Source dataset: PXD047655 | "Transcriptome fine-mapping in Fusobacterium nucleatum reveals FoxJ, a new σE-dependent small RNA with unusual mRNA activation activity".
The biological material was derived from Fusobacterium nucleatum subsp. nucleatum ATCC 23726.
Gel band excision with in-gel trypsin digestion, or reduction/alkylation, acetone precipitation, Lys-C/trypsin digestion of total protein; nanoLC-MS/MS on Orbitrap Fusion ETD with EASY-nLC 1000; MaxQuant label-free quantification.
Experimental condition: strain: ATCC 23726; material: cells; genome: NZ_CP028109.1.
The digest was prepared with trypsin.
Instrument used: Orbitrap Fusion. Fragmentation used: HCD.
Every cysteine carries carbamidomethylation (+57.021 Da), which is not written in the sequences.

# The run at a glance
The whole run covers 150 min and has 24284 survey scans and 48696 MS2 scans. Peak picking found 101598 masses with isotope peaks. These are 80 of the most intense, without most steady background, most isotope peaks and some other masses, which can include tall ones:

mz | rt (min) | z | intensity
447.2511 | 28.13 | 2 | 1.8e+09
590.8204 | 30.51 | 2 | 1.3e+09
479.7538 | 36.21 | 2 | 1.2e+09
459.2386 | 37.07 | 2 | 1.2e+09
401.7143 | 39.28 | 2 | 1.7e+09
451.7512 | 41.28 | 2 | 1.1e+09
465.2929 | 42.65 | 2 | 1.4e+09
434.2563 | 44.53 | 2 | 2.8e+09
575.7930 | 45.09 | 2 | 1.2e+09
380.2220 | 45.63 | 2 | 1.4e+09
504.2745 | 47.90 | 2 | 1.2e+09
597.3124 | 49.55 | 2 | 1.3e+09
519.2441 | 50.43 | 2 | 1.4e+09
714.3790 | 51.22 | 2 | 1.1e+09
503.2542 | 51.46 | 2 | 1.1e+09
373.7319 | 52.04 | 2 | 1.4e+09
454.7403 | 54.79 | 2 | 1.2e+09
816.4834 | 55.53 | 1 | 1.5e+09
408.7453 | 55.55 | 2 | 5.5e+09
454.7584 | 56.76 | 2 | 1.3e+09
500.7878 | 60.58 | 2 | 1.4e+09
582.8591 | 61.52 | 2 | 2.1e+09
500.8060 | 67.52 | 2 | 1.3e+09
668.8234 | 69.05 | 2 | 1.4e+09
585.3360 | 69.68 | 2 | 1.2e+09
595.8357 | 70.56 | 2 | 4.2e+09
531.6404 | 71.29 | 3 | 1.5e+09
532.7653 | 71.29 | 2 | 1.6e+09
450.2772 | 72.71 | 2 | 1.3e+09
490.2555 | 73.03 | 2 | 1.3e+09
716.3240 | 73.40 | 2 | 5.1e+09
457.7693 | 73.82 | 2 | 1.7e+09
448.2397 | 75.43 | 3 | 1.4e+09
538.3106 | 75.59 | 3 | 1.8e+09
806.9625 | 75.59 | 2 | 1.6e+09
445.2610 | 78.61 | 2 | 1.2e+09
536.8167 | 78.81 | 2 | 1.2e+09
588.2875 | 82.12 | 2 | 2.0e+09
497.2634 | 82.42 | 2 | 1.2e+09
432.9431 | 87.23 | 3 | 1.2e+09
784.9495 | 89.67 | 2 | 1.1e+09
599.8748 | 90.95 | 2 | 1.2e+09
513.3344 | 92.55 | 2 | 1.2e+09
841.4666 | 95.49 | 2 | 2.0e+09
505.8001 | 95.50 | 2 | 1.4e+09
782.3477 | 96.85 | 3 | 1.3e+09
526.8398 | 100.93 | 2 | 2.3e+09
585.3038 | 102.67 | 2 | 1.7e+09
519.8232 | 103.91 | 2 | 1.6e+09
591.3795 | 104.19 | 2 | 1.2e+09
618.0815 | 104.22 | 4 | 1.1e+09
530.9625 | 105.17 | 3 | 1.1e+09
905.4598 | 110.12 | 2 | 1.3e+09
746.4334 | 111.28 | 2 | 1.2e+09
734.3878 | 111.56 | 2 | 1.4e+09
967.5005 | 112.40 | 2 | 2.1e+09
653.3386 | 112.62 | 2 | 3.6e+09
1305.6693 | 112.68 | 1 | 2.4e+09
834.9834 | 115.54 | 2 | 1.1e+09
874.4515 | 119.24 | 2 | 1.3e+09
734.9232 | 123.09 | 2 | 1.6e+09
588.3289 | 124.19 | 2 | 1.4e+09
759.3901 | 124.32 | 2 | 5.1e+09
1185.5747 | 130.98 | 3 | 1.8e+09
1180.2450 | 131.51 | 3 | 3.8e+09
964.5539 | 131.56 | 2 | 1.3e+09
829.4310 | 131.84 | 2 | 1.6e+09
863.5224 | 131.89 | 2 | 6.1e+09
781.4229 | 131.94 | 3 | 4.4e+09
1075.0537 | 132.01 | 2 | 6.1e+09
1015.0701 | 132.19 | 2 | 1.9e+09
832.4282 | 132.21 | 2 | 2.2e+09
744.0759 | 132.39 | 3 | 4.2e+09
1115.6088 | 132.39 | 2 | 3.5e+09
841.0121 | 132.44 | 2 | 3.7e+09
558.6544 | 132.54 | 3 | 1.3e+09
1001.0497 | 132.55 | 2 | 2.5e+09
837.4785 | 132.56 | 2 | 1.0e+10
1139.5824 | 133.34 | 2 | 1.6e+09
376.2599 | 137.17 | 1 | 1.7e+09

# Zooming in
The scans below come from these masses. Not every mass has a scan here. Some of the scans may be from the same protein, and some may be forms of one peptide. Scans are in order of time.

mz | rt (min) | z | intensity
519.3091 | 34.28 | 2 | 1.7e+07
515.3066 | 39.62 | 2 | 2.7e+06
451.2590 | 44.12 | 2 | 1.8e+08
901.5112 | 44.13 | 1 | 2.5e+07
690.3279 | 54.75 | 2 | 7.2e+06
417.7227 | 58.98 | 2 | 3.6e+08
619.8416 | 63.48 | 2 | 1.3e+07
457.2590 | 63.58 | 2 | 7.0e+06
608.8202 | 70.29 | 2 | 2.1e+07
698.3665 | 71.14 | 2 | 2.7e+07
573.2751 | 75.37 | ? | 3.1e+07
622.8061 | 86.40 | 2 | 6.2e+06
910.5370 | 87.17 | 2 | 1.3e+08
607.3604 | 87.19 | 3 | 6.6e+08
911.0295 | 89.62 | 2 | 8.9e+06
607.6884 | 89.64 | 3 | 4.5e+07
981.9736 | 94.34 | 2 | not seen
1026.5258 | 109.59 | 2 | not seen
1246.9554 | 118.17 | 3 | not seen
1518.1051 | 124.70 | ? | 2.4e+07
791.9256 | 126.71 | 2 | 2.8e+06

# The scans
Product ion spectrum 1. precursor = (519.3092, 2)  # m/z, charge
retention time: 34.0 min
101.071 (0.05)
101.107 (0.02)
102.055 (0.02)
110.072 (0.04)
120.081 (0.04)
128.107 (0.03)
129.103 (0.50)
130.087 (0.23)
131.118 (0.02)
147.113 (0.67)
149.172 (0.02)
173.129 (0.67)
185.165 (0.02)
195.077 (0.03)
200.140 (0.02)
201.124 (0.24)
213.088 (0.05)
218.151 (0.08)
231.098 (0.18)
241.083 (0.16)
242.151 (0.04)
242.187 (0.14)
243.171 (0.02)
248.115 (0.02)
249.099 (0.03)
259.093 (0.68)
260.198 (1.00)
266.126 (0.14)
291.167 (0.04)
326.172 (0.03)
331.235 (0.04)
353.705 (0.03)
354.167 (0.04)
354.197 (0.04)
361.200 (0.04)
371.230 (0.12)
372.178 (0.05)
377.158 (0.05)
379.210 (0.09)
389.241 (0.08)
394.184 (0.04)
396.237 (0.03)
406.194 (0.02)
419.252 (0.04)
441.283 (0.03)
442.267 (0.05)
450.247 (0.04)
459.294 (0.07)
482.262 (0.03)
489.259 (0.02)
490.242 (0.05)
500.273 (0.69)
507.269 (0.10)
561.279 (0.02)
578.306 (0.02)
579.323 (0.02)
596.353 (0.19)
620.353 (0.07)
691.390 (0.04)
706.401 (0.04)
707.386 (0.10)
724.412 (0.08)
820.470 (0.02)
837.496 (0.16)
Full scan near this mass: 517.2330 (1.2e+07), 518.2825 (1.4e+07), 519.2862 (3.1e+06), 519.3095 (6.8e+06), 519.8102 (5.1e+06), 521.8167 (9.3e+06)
Possible peptides:
#1 TVIQHQLAK (99%)
Source protein: V-type ATP synthase alpha chain (ntpA, D5RFM7)
Annotation: 101.071 [Imm-Q], 101.107 [Imm-K], 110.072 [Imm-H], 129.103 [y1-H2O], 130.087 [y1-NH3], 147.113 [y1], 173.129 [a2], 200.140 [y2-H2O], 201.124 [b2], 218.151 [y2], 331.235 [y3], 354.197 [b6^2], 379.210 [int IQH], 394.184 [int QHQ], 419.252 [y7^2], 441.283 [y4-H2O], 442.267 [b4], 450.247 [int HQLA], 459.294 [y4], 507.269 [int IQHQ], 579.323 [b5], 596.353 [y5], 707.386 [b6], 724.412 [y6], 820.470 [b7], 837.496 [y7]

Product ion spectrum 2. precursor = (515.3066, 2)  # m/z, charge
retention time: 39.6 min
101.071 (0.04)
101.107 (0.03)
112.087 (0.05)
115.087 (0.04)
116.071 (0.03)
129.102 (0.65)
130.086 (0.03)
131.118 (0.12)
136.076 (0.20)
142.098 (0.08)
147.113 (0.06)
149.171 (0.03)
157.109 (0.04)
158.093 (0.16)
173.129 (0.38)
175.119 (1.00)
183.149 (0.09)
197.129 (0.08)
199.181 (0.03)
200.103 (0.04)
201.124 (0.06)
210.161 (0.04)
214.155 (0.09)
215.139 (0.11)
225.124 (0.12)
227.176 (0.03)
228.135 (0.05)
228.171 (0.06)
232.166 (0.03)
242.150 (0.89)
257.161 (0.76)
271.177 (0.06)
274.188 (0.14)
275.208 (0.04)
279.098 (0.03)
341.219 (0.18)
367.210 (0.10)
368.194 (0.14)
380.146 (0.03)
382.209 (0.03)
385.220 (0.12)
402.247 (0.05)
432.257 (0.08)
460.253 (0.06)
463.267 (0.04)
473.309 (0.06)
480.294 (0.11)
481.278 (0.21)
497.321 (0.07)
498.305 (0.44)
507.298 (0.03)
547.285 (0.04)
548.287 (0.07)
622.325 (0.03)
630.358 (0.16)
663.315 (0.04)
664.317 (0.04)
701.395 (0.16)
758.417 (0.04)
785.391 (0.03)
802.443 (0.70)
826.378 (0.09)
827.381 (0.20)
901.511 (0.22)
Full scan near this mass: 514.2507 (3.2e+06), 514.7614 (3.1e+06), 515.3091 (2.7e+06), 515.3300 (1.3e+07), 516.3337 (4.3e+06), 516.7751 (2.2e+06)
Possible peptides:
#1 KVTAGIGVER (98%)
Source protein: Large ribosomal subunit protein bL19 (rplS, Q8RG80)
Annotation: 101.107 [a1], 112.087 [Imm-R-NH3], 157.109 [y1-H2O], 158.093 [y1-NH3], 175.119 [y1], 210.161 [b2-H2O], 228.135 [int GIG], 228.171 [b2], 242.150 [int AGI], 385.220 [y3-H2O], 460.253 [y4], 630.358 [y6], 701.395 [y7], 802.443 [y8], 901.511 [y9]

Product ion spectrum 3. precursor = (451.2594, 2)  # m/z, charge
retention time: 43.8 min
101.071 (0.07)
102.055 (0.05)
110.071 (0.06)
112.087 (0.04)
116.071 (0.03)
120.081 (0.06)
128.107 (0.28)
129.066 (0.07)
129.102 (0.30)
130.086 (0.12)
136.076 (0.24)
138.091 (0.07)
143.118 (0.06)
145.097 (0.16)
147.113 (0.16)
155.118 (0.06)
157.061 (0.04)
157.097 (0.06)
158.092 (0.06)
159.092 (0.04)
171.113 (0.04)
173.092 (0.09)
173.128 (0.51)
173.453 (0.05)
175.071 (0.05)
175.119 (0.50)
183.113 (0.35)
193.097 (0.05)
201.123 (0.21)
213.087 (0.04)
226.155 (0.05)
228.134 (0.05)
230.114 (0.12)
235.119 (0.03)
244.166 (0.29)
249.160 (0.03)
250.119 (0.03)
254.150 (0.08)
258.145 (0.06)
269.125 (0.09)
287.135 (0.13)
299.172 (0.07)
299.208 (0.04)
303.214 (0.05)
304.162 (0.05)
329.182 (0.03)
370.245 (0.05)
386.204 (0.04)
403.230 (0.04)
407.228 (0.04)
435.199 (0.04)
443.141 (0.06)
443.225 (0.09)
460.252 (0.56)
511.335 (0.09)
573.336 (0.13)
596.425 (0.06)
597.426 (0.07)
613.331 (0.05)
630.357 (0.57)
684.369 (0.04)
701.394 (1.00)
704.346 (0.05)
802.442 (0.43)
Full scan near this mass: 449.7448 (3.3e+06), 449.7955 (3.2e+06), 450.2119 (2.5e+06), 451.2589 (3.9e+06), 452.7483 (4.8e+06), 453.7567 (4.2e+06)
Compared with scan 2, the neutral mass is about 128.09 Da lighter. Recurring here: scan 2's y1, y4, y6, y7 and y8.
Possible peptides:
#1 VTAGIGVER (99%)
Source protein: Large ribosomal subunit protein bL19 (rplS, Q8RG80)
Annotation: 101.071 [int AG-CO], 102.055 [Imm-E], 112.087 [Imm-R-NH3], 129.066 [int AG], 129.102 [int GV-CO], 143.118 [int GI-CO], 145.097 [int TA-CO], 157.097 [int GV], 158.092 [y1-NH3], 171.113 [int GI], 173.092 [int TA], 173.128 [a2], 175.119 [y1], 183.113 [b2-H2O], 201.123 [b2], 228.134 [int GIG], 230.114 [int TAG], 244.166 [a3], 254.150 [b3-H2O], 287.135 [y2-NH3], 299.172 [int AGIG], 304.162 [y2], 329.182 [b4], 386.204 [y3-NH3], 403.230 [y3], 443.225 [y4-NH3], 460.252 [y4], 573.336 [y5], 613.331 [y6-NH3], 630.357 [y6], 684.369 [y7-NH3], 701.394 [y7], 802.442 [y8]

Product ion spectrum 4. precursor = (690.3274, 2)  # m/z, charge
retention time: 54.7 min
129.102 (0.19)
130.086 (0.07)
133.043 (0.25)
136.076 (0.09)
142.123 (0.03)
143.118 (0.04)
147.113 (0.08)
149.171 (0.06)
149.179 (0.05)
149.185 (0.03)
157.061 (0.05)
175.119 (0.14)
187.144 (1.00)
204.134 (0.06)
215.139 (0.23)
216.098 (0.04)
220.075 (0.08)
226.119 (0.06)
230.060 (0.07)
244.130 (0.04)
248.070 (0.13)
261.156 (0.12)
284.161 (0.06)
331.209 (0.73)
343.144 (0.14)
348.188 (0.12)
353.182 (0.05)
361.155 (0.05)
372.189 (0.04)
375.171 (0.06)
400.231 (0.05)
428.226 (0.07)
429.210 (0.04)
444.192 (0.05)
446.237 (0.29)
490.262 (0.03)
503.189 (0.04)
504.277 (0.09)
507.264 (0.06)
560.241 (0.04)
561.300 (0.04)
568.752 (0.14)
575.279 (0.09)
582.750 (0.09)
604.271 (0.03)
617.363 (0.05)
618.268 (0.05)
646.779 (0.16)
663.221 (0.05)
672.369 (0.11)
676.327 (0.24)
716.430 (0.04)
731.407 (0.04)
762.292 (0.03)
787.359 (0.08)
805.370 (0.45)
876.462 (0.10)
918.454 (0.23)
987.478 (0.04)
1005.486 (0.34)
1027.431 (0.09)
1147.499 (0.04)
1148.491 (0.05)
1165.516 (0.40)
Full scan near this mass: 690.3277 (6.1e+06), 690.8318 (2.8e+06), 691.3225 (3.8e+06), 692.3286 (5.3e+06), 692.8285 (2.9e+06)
Possible peptides:
#1 TICSIETEN(deam)GVR (99%)
Source protein: V-type ATP synthase alpha chain (ntpA, D5RFM7)
Annotation: 133.043 [Imm-C(cam)], 175.119 [y1], 187.144 [a2], 215.139 [b2], 220.075 [int CS-CO], 230.060 [int CS-H2O], 248.070 [int CS], 331.209 [y3], 343.144 [int ICS-H2O], 361.155 [int ICS], 375.171 [b3], 428.226 [y4-H2O], 429.210 [y4-NH3], 444.192 [b4-H2O], 446.237 [y4], 676.327 [y6], 787.359 [b7-H2O], 805.370 [b7], 918.454 [y8], 987.478 [y9-H2O], 1005.486 [y9], 1147.499 [y10-H2O], 1148.491 [y10-NH3], 1165.516 [y10]

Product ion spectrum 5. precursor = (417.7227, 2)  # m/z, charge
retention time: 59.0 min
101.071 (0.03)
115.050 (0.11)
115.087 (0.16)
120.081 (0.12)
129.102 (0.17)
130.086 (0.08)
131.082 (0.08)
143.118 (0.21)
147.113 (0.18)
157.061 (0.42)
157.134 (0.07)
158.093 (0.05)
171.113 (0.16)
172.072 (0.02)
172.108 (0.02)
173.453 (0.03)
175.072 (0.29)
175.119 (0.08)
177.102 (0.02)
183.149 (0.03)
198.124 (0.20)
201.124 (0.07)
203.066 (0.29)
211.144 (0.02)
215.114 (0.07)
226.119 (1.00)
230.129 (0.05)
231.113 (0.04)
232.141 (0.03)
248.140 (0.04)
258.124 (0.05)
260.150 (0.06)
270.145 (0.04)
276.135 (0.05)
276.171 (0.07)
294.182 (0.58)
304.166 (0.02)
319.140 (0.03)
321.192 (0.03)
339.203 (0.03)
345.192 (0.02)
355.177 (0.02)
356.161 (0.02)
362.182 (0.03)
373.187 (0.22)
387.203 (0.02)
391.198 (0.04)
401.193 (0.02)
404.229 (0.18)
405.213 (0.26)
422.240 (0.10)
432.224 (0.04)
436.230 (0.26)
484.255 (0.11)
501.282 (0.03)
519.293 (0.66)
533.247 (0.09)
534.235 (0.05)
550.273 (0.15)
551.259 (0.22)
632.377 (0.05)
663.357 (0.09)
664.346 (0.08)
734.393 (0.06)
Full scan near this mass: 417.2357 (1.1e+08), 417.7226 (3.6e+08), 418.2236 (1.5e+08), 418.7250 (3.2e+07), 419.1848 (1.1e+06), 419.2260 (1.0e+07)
Possible peptides:
#1 SDIPQFK (99%)
Source protein: Large ribosomal subunit protein bL19 (rplS, Q8RG80)
Annotation: 101.071 [Imm-Q], 120.081 [Imm-F], 129.102 [y1-H2O], 130.086 [y1-NH3], 147.113 [y1], 175.072 [a2], 203.066 [b2], 260.150 [y4^2], 276.171 [y2-H2O], 294.182 [y2], 339.203 [int IPQ], 373.187 [int PQF], 404.229 [y3-H2O], 405.213 [y3-NH3], 422.240 [y3], 501.282 [y4-H2O], 519.293 [y4], 632.377 [y5]

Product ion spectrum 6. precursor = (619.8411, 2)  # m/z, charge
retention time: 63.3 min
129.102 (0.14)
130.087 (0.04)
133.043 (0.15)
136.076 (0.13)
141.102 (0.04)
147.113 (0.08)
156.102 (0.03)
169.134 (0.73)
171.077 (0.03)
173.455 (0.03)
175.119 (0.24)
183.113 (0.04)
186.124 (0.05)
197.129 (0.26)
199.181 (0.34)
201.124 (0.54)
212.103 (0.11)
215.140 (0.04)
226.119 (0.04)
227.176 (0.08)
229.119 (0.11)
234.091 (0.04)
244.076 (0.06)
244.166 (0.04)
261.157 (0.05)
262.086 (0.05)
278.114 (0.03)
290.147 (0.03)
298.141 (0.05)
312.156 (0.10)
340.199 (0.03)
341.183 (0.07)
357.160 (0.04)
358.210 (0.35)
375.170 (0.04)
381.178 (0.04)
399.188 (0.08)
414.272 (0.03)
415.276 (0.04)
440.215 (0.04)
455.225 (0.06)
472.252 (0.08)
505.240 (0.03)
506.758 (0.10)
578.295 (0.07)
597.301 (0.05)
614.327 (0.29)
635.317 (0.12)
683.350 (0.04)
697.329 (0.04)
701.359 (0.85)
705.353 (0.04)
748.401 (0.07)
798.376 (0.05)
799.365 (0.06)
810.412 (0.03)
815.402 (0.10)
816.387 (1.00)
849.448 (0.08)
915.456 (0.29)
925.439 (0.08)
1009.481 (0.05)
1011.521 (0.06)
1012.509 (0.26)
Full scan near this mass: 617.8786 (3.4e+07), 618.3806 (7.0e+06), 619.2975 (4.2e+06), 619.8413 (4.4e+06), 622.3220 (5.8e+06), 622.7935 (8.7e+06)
Possible peptides:
#1 IIPVN(deam)SPNIDR (99%)
Source protein: Large ribosomal subunit protein bL19 (rplS, Q8RG80)
Annotation: 169.134 [int PV-CO], 175.119 [y1], 197.129 [int PV], 199.181 [a2], 201.124 [int ID-CO], 212.103 [int PN], 227.176 [b2], 229.119 [int ID], 290.147 [y2], 312.156 [int PVN(deam)], 399.188 [int PVN(deam)S], 440.215 [int PNID], 506.758 [y9^2], 597.301 [y5-NH3], 614.327 [y5], 683.350 [y6-H2O], 701.359 [y6], 798.376 [y7-H2O], 799.365 [y7-NH3], 816.387 [y7], 915.456 [y8], 1012.509 [y9]

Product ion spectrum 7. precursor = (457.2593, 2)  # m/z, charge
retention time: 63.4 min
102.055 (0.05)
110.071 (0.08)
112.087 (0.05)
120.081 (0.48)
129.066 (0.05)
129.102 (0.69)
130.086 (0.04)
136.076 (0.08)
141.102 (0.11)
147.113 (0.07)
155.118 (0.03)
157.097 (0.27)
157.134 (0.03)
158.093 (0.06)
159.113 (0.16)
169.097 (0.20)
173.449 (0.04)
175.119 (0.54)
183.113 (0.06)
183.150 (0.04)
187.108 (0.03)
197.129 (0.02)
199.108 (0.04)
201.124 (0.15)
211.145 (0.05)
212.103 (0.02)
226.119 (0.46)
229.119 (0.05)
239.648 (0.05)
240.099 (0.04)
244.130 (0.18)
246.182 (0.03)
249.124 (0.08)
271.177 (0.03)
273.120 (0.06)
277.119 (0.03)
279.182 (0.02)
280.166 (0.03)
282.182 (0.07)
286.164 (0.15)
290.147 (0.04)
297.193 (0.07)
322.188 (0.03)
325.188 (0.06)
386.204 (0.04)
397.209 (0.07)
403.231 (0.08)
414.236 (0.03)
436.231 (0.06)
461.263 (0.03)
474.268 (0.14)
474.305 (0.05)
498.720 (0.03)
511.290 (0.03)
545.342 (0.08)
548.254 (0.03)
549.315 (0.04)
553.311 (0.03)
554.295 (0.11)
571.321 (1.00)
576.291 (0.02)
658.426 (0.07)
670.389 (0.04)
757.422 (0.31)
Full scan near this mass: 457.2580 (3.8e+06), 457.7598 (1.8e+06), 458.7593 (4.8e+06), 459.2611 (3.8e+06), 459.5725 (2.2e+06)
Possible peptides:
#1 GVSVPALDR (99%)
Source protein: V-type ATP synthase alpha chain (ntpA, D5RFM7)
Annotation: 112.087 [Imm-R-NH3], 129.102 [a2], 141.102 [int PA-CO], 157.097 [b2], 158.093 [y1-NH3], 159.113 [int VS-CO], 169.097 [int PA], 175.119 [y1], 187.108 [int VS], 197.129 [int VP], 201.124 [int LD-CO], 226.119 [b3-H2O], 229.119 [int LD], 244.130 [b3], 273.120 [y2-NH3], 282.182 [int PAL], 286.164 [y5^2], 290.147 [y2], 325.188 [b4-H2O], 386.204 [y3-NH3], 397.209 [int PALD], 403.231 [y3], 474.268 [y4], 511.290 [b6], 553.311 [y5-H2O], 554.295 [y5-NH3], 571.321 [y5], 670.389 [y6], 757.422 [y7]

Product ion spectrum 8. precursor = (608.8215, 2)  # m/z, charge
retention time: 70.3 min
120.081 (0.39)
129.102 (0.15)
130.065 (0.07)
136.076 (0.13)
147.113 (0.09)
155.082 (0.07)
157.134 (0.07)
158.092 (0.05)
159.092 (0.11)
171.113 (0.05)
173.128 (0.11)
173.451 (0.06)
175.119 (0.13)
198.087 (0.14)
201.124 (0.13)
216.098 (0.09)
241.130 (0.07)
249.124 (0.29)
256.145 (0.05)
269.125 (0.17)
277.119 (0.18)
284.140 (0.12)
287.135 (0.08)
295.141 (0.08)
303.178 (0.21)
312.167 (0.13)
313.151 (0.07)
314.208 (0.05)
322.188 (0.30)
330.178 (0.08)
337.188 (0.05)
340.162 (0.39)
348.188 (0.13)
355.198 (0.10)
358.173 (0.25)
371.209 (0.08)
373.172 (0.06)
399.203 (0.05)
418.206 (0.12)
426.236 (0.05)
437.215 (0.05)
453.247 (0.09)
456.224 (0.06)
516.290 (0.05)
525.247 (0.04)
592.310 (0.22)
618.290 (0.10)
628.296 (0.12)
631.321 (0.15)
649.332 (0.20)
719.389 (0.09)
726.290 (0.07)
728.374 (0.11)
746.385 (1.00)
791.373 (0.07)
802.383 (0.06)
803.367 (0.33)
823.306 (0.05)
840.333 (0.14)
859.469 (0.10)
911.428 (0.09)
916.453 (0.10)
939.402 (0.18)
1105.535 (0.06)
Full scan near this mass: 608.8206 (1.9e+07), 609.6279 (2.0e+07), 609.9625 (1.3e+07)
Possible peptides:
#1 GGTAAIPGPFGSGK (99%)
Source protein: V-type ATP synthase alpha chain (ntpA, D5RFM7)
Annotation: 120.081 [Imm-F], 129.102 [y1-H2O], 147.113 [y1], 155.082 [int PG], 198.087 [b3-H2O], 216.098 [b3], 269.125 [b4-H2O], 287.135 [b4], 330.178 [y4-H2O], 340.162 [b5-H2O], 348.188 [y4], 358.173 [b5], 399.203 [int PGPF], 453.247 [b6-H2O], 456.224 [int PGPFG], 592.310 [y6], 631.321 [y7-H2O], 649.332 [y7], 728.374 [y8-H2O], 746.385 [y8], 859.469 [y9]

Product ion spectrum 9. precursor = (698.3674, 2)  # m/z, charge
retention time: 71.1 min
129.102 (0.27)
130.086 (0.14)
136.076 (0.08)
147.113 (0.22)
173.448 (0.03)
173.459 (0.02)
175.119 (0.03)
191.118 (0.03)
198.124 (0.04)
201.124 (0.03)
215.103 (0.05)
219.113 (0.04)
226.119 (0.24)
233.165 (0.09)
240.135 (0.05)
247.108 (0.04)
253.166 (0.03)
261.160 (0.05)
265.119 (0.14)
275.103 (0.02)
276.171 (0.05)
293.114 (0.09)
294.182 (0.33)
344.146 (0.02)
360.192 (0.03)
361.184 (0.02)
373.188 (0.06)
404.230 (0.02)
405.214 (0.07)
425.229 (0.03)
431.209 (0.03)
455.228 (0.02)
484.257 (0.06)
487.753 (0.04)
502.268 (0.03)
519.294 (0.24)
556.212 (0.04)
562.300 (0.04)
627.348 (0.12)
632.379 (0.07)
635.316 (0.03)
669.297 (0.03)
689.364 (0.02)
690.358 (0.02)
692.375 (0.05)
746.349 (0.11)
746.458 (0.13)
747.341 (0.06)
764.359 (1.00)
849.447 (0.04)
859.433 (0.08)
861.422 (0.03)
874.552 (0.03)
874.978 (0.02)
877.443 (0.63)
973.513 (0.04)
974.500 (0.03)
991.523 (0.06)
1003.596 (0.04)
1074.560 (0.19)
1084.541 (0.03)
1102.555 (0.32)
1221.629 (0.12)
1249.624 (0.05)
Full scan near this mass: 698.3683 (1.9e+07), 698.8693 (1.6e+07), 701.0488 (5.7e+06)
Against scan 5, the neutral mass is about 561.29 Da heavier. The peaks in common include that scan's y1, y2, y4 and y5. Moved by the same mass: that scan's b2 to 764.359 (b6 here).
Possible peptides:
#1 EYLRSDIPQFK (99%)
Source protein: Large ribosomal subunit protein bL19 (rplS, Q8RG80)
Annotation: 129.102 [y1-H2O], 130.086 [y1-NH3], 136.076 [Imm-Y], 147.113 [y1], 198.124 [int PQ-CO], 226.119 [int PQ], 265.119 [a2], 275.103 [b2-H2O], 276.171 [y2-H2O], 293.114 [b2], 294.182 [y2], 373.188 [int PQF], 404.230 [y3-H2O], 405.214 [y3-NH3], 487.753 [b8^2], 502.268 [y4-NH3], 519.294 [y4], 562.300 [b4], 632.379 [y5], 689.364 [parent-H2O^2], 746.349 [b6-H2O], 764.359 [b6], 849.447 [a7], 859.433 [b7-H2O], 877.443 [b7], 973.513 [y8-NH3], 974.500 [b8], 1074.560 [a9], 1084.541 [b9-H2O], 1102.555 [b9], 1221.629 [a10], 1249.624 [b10]

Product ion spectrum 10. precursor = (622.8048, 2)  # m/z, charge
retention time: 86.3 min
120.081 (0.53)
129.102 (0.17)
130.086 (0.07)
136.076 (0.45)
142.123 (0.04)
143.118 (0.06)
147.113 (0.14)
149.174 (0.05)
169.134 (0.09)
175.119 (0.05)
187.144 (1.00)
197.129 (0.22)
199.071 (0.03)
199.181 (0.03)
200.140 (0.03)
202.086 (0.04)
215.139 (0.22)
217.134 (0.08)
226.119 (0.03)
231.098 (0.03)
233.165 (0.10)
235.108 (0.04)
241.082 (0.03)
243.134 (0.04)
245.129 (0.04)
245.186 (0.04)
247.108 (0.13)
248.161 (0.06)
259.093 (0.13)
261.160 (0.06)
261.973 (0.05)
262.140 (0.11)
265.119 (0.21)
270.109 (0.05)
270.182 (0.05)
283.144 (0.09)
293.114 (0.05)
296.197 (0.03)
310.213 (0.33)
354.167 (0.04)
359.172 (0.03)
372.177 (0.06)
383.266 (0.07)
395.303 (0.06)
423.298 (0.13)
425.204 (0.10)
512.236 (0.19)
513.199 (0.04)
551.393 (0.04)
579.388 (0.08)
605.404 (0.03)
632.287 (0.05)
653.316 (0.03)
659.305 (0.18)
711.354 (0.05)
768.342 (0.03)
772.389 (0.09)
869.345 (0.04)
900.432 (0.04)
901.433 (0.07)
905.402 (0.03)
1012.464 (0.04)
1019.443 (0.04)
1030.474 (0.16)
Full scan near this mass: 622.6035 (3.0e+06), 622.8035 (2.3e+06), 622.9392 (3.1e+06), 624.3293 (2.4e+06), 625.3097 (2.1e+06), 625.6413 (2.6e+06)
Possible peptides:
#1 TIEEIFSYDK (99%)
Source protein: tRNA pseudouridine synthase B (truB, D5RAP2)
Annotation: 120.081 [Imm-F], 129.102 [y1-H2O], 130.086 [y1-NH3], 136.076 [Imm-Y], 147.113 [y1], 187.144 [a2], 197.129 [b2-H2O], 215.139 [b2], 231.098 [int EE-CO], 233.165 [int IF-CO], 235.108 [int FS], 241.082 [int EE-H2O], 243.134 [int IE], 259.093 [int EE], 261.160 [int IF], 262.140 [y2], 354.167 [int IEE-H2O], 372.177 [int IEE], 425.204 [y3], 512.236 [y4], 513.199 [int FSYD], 659.305 [y5], 772.389 [y6], 901.433 [y7], 1012.464 [y8-H2O], 1030.474 [y8]

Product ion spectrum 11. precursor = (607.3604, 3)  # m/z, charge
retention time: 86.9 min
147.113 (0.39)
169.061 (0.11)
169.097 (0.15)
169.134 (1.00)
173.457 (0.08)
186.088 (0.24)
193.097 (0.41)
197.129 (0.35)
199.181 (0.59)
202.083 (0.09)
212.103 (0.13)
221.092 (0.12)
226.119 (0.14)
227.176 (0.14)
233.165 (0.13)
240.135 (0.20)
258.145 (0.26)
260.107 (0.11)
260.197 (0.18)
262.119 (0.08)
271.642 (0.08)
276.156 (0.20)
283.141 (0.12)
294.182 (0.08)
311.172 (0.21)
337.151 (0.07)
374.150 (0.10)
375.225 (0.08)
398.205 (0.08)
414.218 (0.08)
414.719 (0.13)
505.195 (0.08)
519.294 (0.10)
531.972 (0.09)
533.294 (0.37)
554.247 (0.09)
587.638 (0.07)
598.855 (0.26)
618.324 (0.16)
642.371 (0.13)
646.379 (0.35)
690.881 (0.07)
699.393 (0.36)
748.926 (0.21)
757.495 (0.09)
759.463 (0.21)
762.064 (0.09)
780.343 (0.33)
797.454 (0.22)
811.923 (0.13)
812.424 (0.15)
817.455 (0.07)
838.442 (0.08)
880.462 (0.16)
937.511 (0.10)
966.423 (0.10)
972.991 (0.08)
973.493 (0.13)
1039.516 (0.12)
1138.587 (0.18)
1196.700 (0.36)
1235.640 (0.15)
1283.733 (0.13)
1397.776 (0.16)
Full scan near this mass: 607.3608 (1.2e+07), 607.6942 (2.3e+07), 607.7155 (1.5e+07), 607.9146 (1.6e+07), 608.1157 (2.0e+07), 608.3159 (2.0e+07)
Against scan 6, the neutral mass is about 581.39 Da heavier. Recurring here: scan 6's b2. Shifted by that mass, divided by the ion's charge: scan 6's y7 to 1397.776 (y12 here), y9^2 to 797.454 (y14^2 here).
Possible peptides:
#1 IIPVNSPNIDRIEVLK (99%)
Source protein: Large ribosomal subunit protein bL19 (rplS, Q8RG80)
Annotation: 147.113 [y1], 199.181 [a2], 227.176 [b2], 260.197 [y2], 311.172 [int PVN], 398.205 [int PVNS], 531.972 [y14^3], 598.855 [y10^2], 642.371 [y11^2], 690.881 [y12-NH3^2], 699.393 [y12^2], 748.926 [y13^2], 757.495 [y6], 797.454 [y14^2], 817.455 [b8-H2O], 1196.700 [y10], 1283.733 [y11], 1397.776 [y12]

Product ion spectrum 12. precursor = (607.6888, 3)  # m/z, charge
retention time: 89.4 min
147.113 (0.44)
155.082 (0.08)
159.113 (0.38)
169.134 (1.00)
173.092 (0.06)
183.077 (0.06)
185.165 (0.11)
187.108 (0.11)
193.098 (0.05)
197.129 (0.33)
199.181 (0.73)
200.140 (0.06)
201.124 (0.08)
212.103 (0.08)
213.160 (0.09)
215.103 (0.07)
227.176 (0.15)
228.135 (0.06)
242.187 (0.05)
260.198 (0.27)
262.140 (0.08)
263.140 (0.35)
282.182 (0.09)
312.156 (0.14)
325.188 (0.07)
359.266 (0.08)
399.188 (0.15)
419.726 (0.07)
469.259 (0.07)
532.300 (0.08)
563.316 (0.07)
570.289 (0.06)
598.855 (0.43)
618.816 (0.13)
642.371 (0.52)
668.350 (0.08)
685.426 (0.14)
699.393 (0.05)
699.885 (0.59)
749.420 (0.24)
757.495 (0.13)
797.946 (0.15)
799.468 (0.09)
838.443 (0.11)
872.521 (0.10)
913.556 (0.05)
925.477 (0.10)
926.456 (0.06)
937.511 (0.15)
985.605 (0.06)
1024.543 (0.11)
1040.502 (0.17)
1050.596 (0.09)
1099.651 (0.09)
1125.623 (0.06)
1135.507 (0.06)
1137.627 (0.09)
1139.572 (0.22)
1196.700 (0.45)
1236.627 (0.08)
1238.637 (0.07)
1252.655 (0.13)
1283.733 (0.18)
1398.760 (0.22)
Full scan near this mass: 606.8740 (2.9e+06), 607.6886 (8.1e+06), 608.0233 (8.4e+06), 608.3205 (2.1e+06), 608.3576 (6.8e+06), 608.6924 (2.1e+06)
Compared with scan 11, the neutral mass is about 0.99 Da heavier. Recurring here: scan 11's b2, y1, y2, y6, y10, y10^2, y11 and y11^2. Shifted by that mass, divided by the ion's charge: scan 11's y12 to 1398.760, y12^2 to 699.885, y13^2 to 749.420, y14^2 to 797.946, y14^3 to 532.300.
Possible peptides:
#1 IIPVN(deam)SPNIDRIEVLK (99%)
Source protein: Large ribosomal subunit protein bL19 (rplS, Q8RG80)
Annotation: 147.113 [y1], 169.134 [int PV-CO], 185.165 [int VL-CO], 187.108 [int VN(deam)-CO], 197.129 [int PV], 199.181 [a2], 200.140 [int NI-CO], 212.103 [int PN], 213.160 [int VL], 215.103 [int VN(deam)], 227.176 [b2], 228.135 [int NI], 242.187 [y2-H2O], 260.198 [y2], 312.156 [int PVN(deam)], 325.188 [int PNI], 359.266 [y3], 399.188 [int PVN(deam)S], 532.300 [y14^3], 598.855 [y10^2], 642.371 [y11^2], 699.885 [y12^2], 749.420 [y13^2], 757.495 [y6], 797.946 [y14^2], 872.521 [y7], 985.605 [y8], 1099.651 [y9], 1196.700 [y10], 1283.733 [y11], 1398.760 [y12]

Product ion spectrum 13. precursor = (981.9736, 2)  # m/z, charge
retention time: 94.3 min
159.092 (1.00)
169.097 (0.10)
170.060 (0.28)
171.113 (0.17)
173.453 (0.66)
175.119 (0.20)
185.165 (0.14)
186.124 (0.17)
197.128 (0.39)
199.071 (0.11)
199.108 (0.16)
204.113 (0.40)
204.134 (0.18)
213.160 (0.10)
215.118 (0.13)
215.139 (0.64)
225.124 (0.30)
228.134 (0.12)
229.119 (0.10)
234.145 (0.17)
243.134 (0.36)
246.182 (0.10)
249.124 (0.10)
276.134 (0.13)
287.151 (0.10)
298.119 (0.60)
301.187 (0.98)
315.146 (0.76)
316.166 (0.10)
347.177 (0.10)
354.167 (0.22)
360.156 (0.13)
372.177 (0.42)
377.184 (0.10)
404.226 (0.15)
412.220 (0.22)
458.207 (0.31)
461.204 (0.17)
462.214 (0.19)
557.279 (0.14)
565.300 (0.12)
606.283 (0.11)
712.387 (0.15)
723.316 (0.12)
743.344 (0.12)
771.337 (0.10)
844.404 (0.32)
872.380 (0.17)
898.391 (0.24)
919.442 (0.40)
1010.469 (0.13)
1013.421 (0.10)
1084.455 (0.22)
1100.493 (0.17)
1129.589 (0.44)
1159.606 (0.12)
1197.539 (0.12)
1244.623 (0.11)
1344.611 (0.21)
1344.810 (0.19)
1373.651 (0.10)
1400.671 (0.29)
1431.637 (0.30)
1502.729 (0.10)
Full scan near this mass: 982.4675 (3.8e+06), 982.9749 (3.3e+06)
Possible peptides:
#1 WQFTPTMQVGDEIEPGK (35%)
#2 WQFTPTMQVGEEVEPGK (25%)
#3 another sequence or form (40%)
The fragments do not clearly separate these candidates.
Annotation for the first candidate: 159.092 [Imm-W], 186.124 [y2-H2O], 204.134 [y2], 287.151 [a2], 298.119 [b2-NH3], 301.187 [y3], 315.146 [b2], 354.167 [int EIE-H2O], 372.177 [int EIE], 377.184 [int QFT], 412.220 [y4-H2O], 458.207 [int PTMQ], 462.214 [b3], 557.279 [int PTMQV], 844.404 [y8], 1400.671 [y13]

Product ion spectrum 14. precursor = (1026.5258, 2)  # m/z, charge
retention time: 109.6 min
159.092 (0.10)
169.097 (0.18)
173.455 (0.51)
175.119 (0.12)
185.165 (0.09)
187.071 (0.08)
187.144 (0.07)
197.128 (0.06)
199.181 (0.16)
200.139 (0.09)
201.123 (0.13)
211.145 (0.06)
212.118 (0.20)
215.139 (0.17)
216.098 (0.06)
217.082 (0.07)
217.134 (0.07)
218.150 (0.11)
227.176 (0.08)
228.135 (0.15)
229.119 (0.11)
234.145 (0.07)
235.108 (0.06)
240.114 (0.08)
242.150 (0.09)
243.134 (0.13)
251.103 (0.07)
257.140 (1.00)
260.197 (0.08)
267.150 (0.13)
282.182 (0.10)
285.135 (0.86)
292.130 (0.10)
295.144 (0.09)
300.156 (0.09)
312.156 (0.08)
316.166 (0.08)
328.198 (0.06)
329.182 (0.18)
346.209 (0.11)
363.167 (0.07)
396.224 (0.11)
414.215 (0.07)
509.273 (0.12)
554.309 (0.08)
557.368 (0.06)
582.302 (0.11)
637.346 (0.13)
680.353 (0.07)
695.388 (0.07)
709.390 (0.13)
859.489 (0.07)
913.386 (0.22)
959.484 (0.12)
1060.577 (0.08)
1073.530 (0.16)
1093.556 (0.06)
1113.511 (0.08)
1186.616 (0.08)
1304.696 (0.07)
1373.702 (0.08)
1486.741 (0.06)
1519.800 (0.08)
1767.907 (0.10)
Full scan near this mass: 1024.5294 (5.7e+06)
Possible peptides:
#1 HFPAINWLNSYSLYQAK (99%)
Source protein: V-type ATP synthase alpha chain (ntpA, D5RFM7)
Annotation: 159.092 [Imm-W], 169.097 [int PA], 200.139 [y2-H2O], 201.123 [y2-NH3], 218.150 [y2], 228.135 [int IN], 251.103 [int SY], 257.140 [a2], 282.182 [int PAI], 285.135 [b2], 292.130 [int YQ], 316.166 [int FPA], 328.198 [y3-H2O], 329.182 [y3-NH3], 346.209 [y3], 363.167 [int YQA], 396.224 [int PAIN], 414.215 [int INW], 509.273 [y4], 582.302 [int PAINW], 680.353 [b6], 695.388 [int PAINWL], 709.390 [y6], 959.484 [y8], 1073.530 [y9], 1093.556 [b9], 1186.616 [y10], 1486.741 [y12], 1767.907 [y15]

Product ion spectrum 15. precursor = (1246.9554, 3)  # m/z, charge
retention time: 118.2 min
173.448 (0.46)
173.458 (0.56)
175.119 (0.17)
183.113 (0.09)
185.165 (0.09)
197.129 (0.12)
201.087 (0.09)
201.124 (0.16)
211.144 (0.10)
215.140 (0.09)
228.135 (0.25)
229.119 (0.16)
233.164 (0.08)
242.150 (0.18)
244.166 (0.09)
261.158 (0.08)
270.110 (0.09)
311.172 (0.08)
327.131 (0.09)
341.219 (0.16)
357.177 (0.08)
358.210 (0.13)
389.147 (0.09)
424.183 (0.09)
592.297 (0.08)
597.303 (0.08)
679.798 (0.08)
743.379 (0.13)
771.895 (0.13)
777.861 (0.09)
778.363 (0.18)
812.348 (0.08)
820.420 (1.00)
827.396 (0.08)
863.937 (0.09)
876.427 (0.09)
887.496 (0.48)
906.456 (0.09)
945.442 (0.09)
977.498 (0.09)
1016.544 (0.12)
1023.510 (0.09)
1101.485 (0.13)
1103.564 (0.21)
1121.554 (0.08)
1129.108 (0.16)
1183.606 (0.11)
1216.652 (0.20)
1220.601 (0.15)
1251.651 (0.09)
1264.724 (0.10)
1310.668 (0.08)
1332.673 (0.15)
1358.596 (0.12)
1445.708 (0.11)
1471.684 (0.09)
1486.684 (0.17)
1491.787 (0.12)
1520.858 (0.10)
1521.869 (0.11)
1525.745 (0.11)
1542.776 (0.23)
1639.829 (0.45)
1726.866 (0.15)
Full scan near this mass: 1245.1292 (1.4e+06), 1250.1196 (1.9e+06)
Possible peptides:
#1 AGLVECLGN(deam)GEEGALTVIGAVSPPGGDISEPVSQSTLR via the M+1 peak (90%)
Source protein: V-type ATP synthase alpha chain (ntpA, D5RFM7)
Annotation: 175.119 [y1], 183.113 [int TV-H2O], 197.129 [int PV], 201.124 [int TV], 215.140 [int LT], 228.135 [int GAV], 229.119 [int VE], 242.150 [b3], 327.131 [int PGGD], 341.219 [b4], 389.147 [int VEC], 424.183 [int PPGGD], 743.379 [b7], 771.895 [y15^2], 820.420 [y16^2], 863.937 [y17^2], 887.496 [y8], 977.498 [y20^2], 1016.544 [y9], 1101.485 [b11], 1103.564 [y10], 1216.652 [y11], 1310.668 [y27-NH3^2], 1358.596 [b14], 1471.684 [b15], 1525.745 [y15-NH3], 1542.776 [y15], 1639.829 [y16], 1726.866 [y17]

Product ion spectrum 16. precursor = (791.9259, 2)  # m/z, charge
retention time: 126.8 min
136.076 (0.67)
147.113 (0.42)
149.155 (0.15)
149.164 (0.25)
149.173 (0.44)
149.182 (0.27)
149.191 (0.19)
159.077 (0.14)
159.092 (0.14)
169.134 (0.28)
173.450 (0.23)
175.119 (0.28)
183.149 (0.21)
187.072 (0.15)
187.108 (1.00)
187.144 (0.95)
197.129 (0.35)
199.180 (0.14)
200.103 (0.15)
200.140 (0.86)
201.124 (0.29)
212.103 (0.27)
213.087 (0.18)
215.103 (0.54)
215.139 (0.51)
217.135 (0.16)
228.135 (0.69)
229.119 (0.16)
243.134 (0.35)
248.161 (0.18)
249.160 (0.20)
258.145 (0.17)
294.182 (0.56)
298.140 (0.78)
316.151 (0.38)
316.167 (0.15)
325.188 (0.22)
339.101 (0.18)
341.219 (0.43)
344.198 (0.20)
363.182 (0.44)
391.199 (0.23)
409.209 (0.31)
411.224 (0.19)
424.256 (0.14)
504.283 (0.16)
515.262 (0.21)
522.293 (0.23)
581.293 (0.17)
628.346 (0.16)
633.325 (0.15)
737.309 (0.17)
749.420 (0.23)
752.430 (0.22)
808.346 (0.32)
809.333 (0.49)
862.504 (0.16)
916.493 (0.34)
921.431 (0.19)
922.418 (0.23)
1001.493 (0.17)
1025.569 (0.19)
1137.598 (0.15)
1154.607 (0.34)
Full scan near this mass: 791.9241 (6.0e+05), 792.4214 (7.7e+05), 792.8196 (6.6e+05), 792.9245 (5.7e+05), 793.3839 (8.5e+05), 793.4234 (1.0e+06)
Possible peptides:
#1 DVTIEYINLLDFK (99%)
Source protein: tRNA pseudouridine synthase B (truB, D5RAP2)
Annotation: 136.076 [Imm-Y], 147.113 [y1], 187.108 [a2], 215.103 [b2], 294.182 [y2], 298.140 [b3-H2O], 316.151 [b3], 341.219 [int INL], 391.199 [y3-H2O], 409.209 [y3], 411.224 [b4-H2O], 504.283 [y4-H2O], 522.293 [y4], 749.420 [y6], 862.504 [y7], 1025.569 [y8], 1154.607 [y9]

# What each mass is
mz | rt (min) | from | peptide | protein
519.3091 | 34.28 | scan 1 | TVIQHQLAK | ntpA
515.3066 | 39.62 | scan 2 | KVTAGIGVER | rplS
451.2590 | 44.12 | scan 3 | VTAGIGVER | rplS
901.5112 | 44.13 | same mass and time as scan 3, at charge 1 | VTAGIGVER | rplS
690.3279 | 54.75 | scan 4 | TICSIETEN(deam)GVR | ntpA
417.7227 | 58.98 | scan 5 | SDIPQFK | rplS
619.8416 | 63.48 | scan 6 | IIPVN(deam)SPNIDR | rplS
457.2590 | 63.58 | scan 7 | GVSVPALDR | ntpA
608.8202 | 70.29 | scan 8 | GGTAAIPGPFGSGK | ntpA
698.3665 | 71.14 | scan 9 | EYLRSDIPQFK | rplS
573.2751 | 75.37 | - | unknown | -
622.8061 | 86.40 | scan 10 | TIEEIFSYDK | truB
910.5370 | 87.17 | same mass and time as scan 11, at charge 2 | IIPVNSPNIDRIEVLK | rplS
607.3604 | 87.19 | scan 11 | IIPVNSPNIDRIEVLK | rplS
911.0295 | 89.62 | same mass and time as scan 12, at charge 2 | IIPVN(deam)SPNIDRIEVLK | rplS
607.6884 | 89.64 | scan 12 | IIPVN(deam)SPNIDRIEVLK | rplS
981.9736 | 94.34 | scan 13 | WQFTPTMQVGDEIEPGK (only a guess) | -
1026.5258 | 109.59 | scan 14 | HFPAINWLNSYSLYQAK | ntpA
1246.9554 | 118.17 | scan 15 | AGLVECLGN(deam)GEEGALTVIGAVSPPGGDISEPVSQSTLR via the M+1 peak | ntpA
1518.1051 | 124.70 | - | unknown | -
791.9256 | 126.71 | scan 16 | DVTIEYINLLDFK | truB

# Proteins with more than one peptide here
- Scans 1, 4, 7, 8, 14 and 15: 6 peptides of V-type ATP synthase alpha chain (ntpA, D5RFM7). These scans cover residues 105-113, 171-182, 224-246, 368-405 and 422-438 of its 589 residues.
- Scans 2, 3, 5, 6, 9, 11 and 12: 6 peptides of Large ribosomal subunit protein bL19 (rplS, Q8RG80). These scans cover residues 12-22 and 64-89 of its 116 residues.
- Scans 10 and 16: 2 peptides of tRNA pseudouridine synthase B (truB, D5RAP2). These scans cover residues 145-157 and 226-235 of its 290 residues.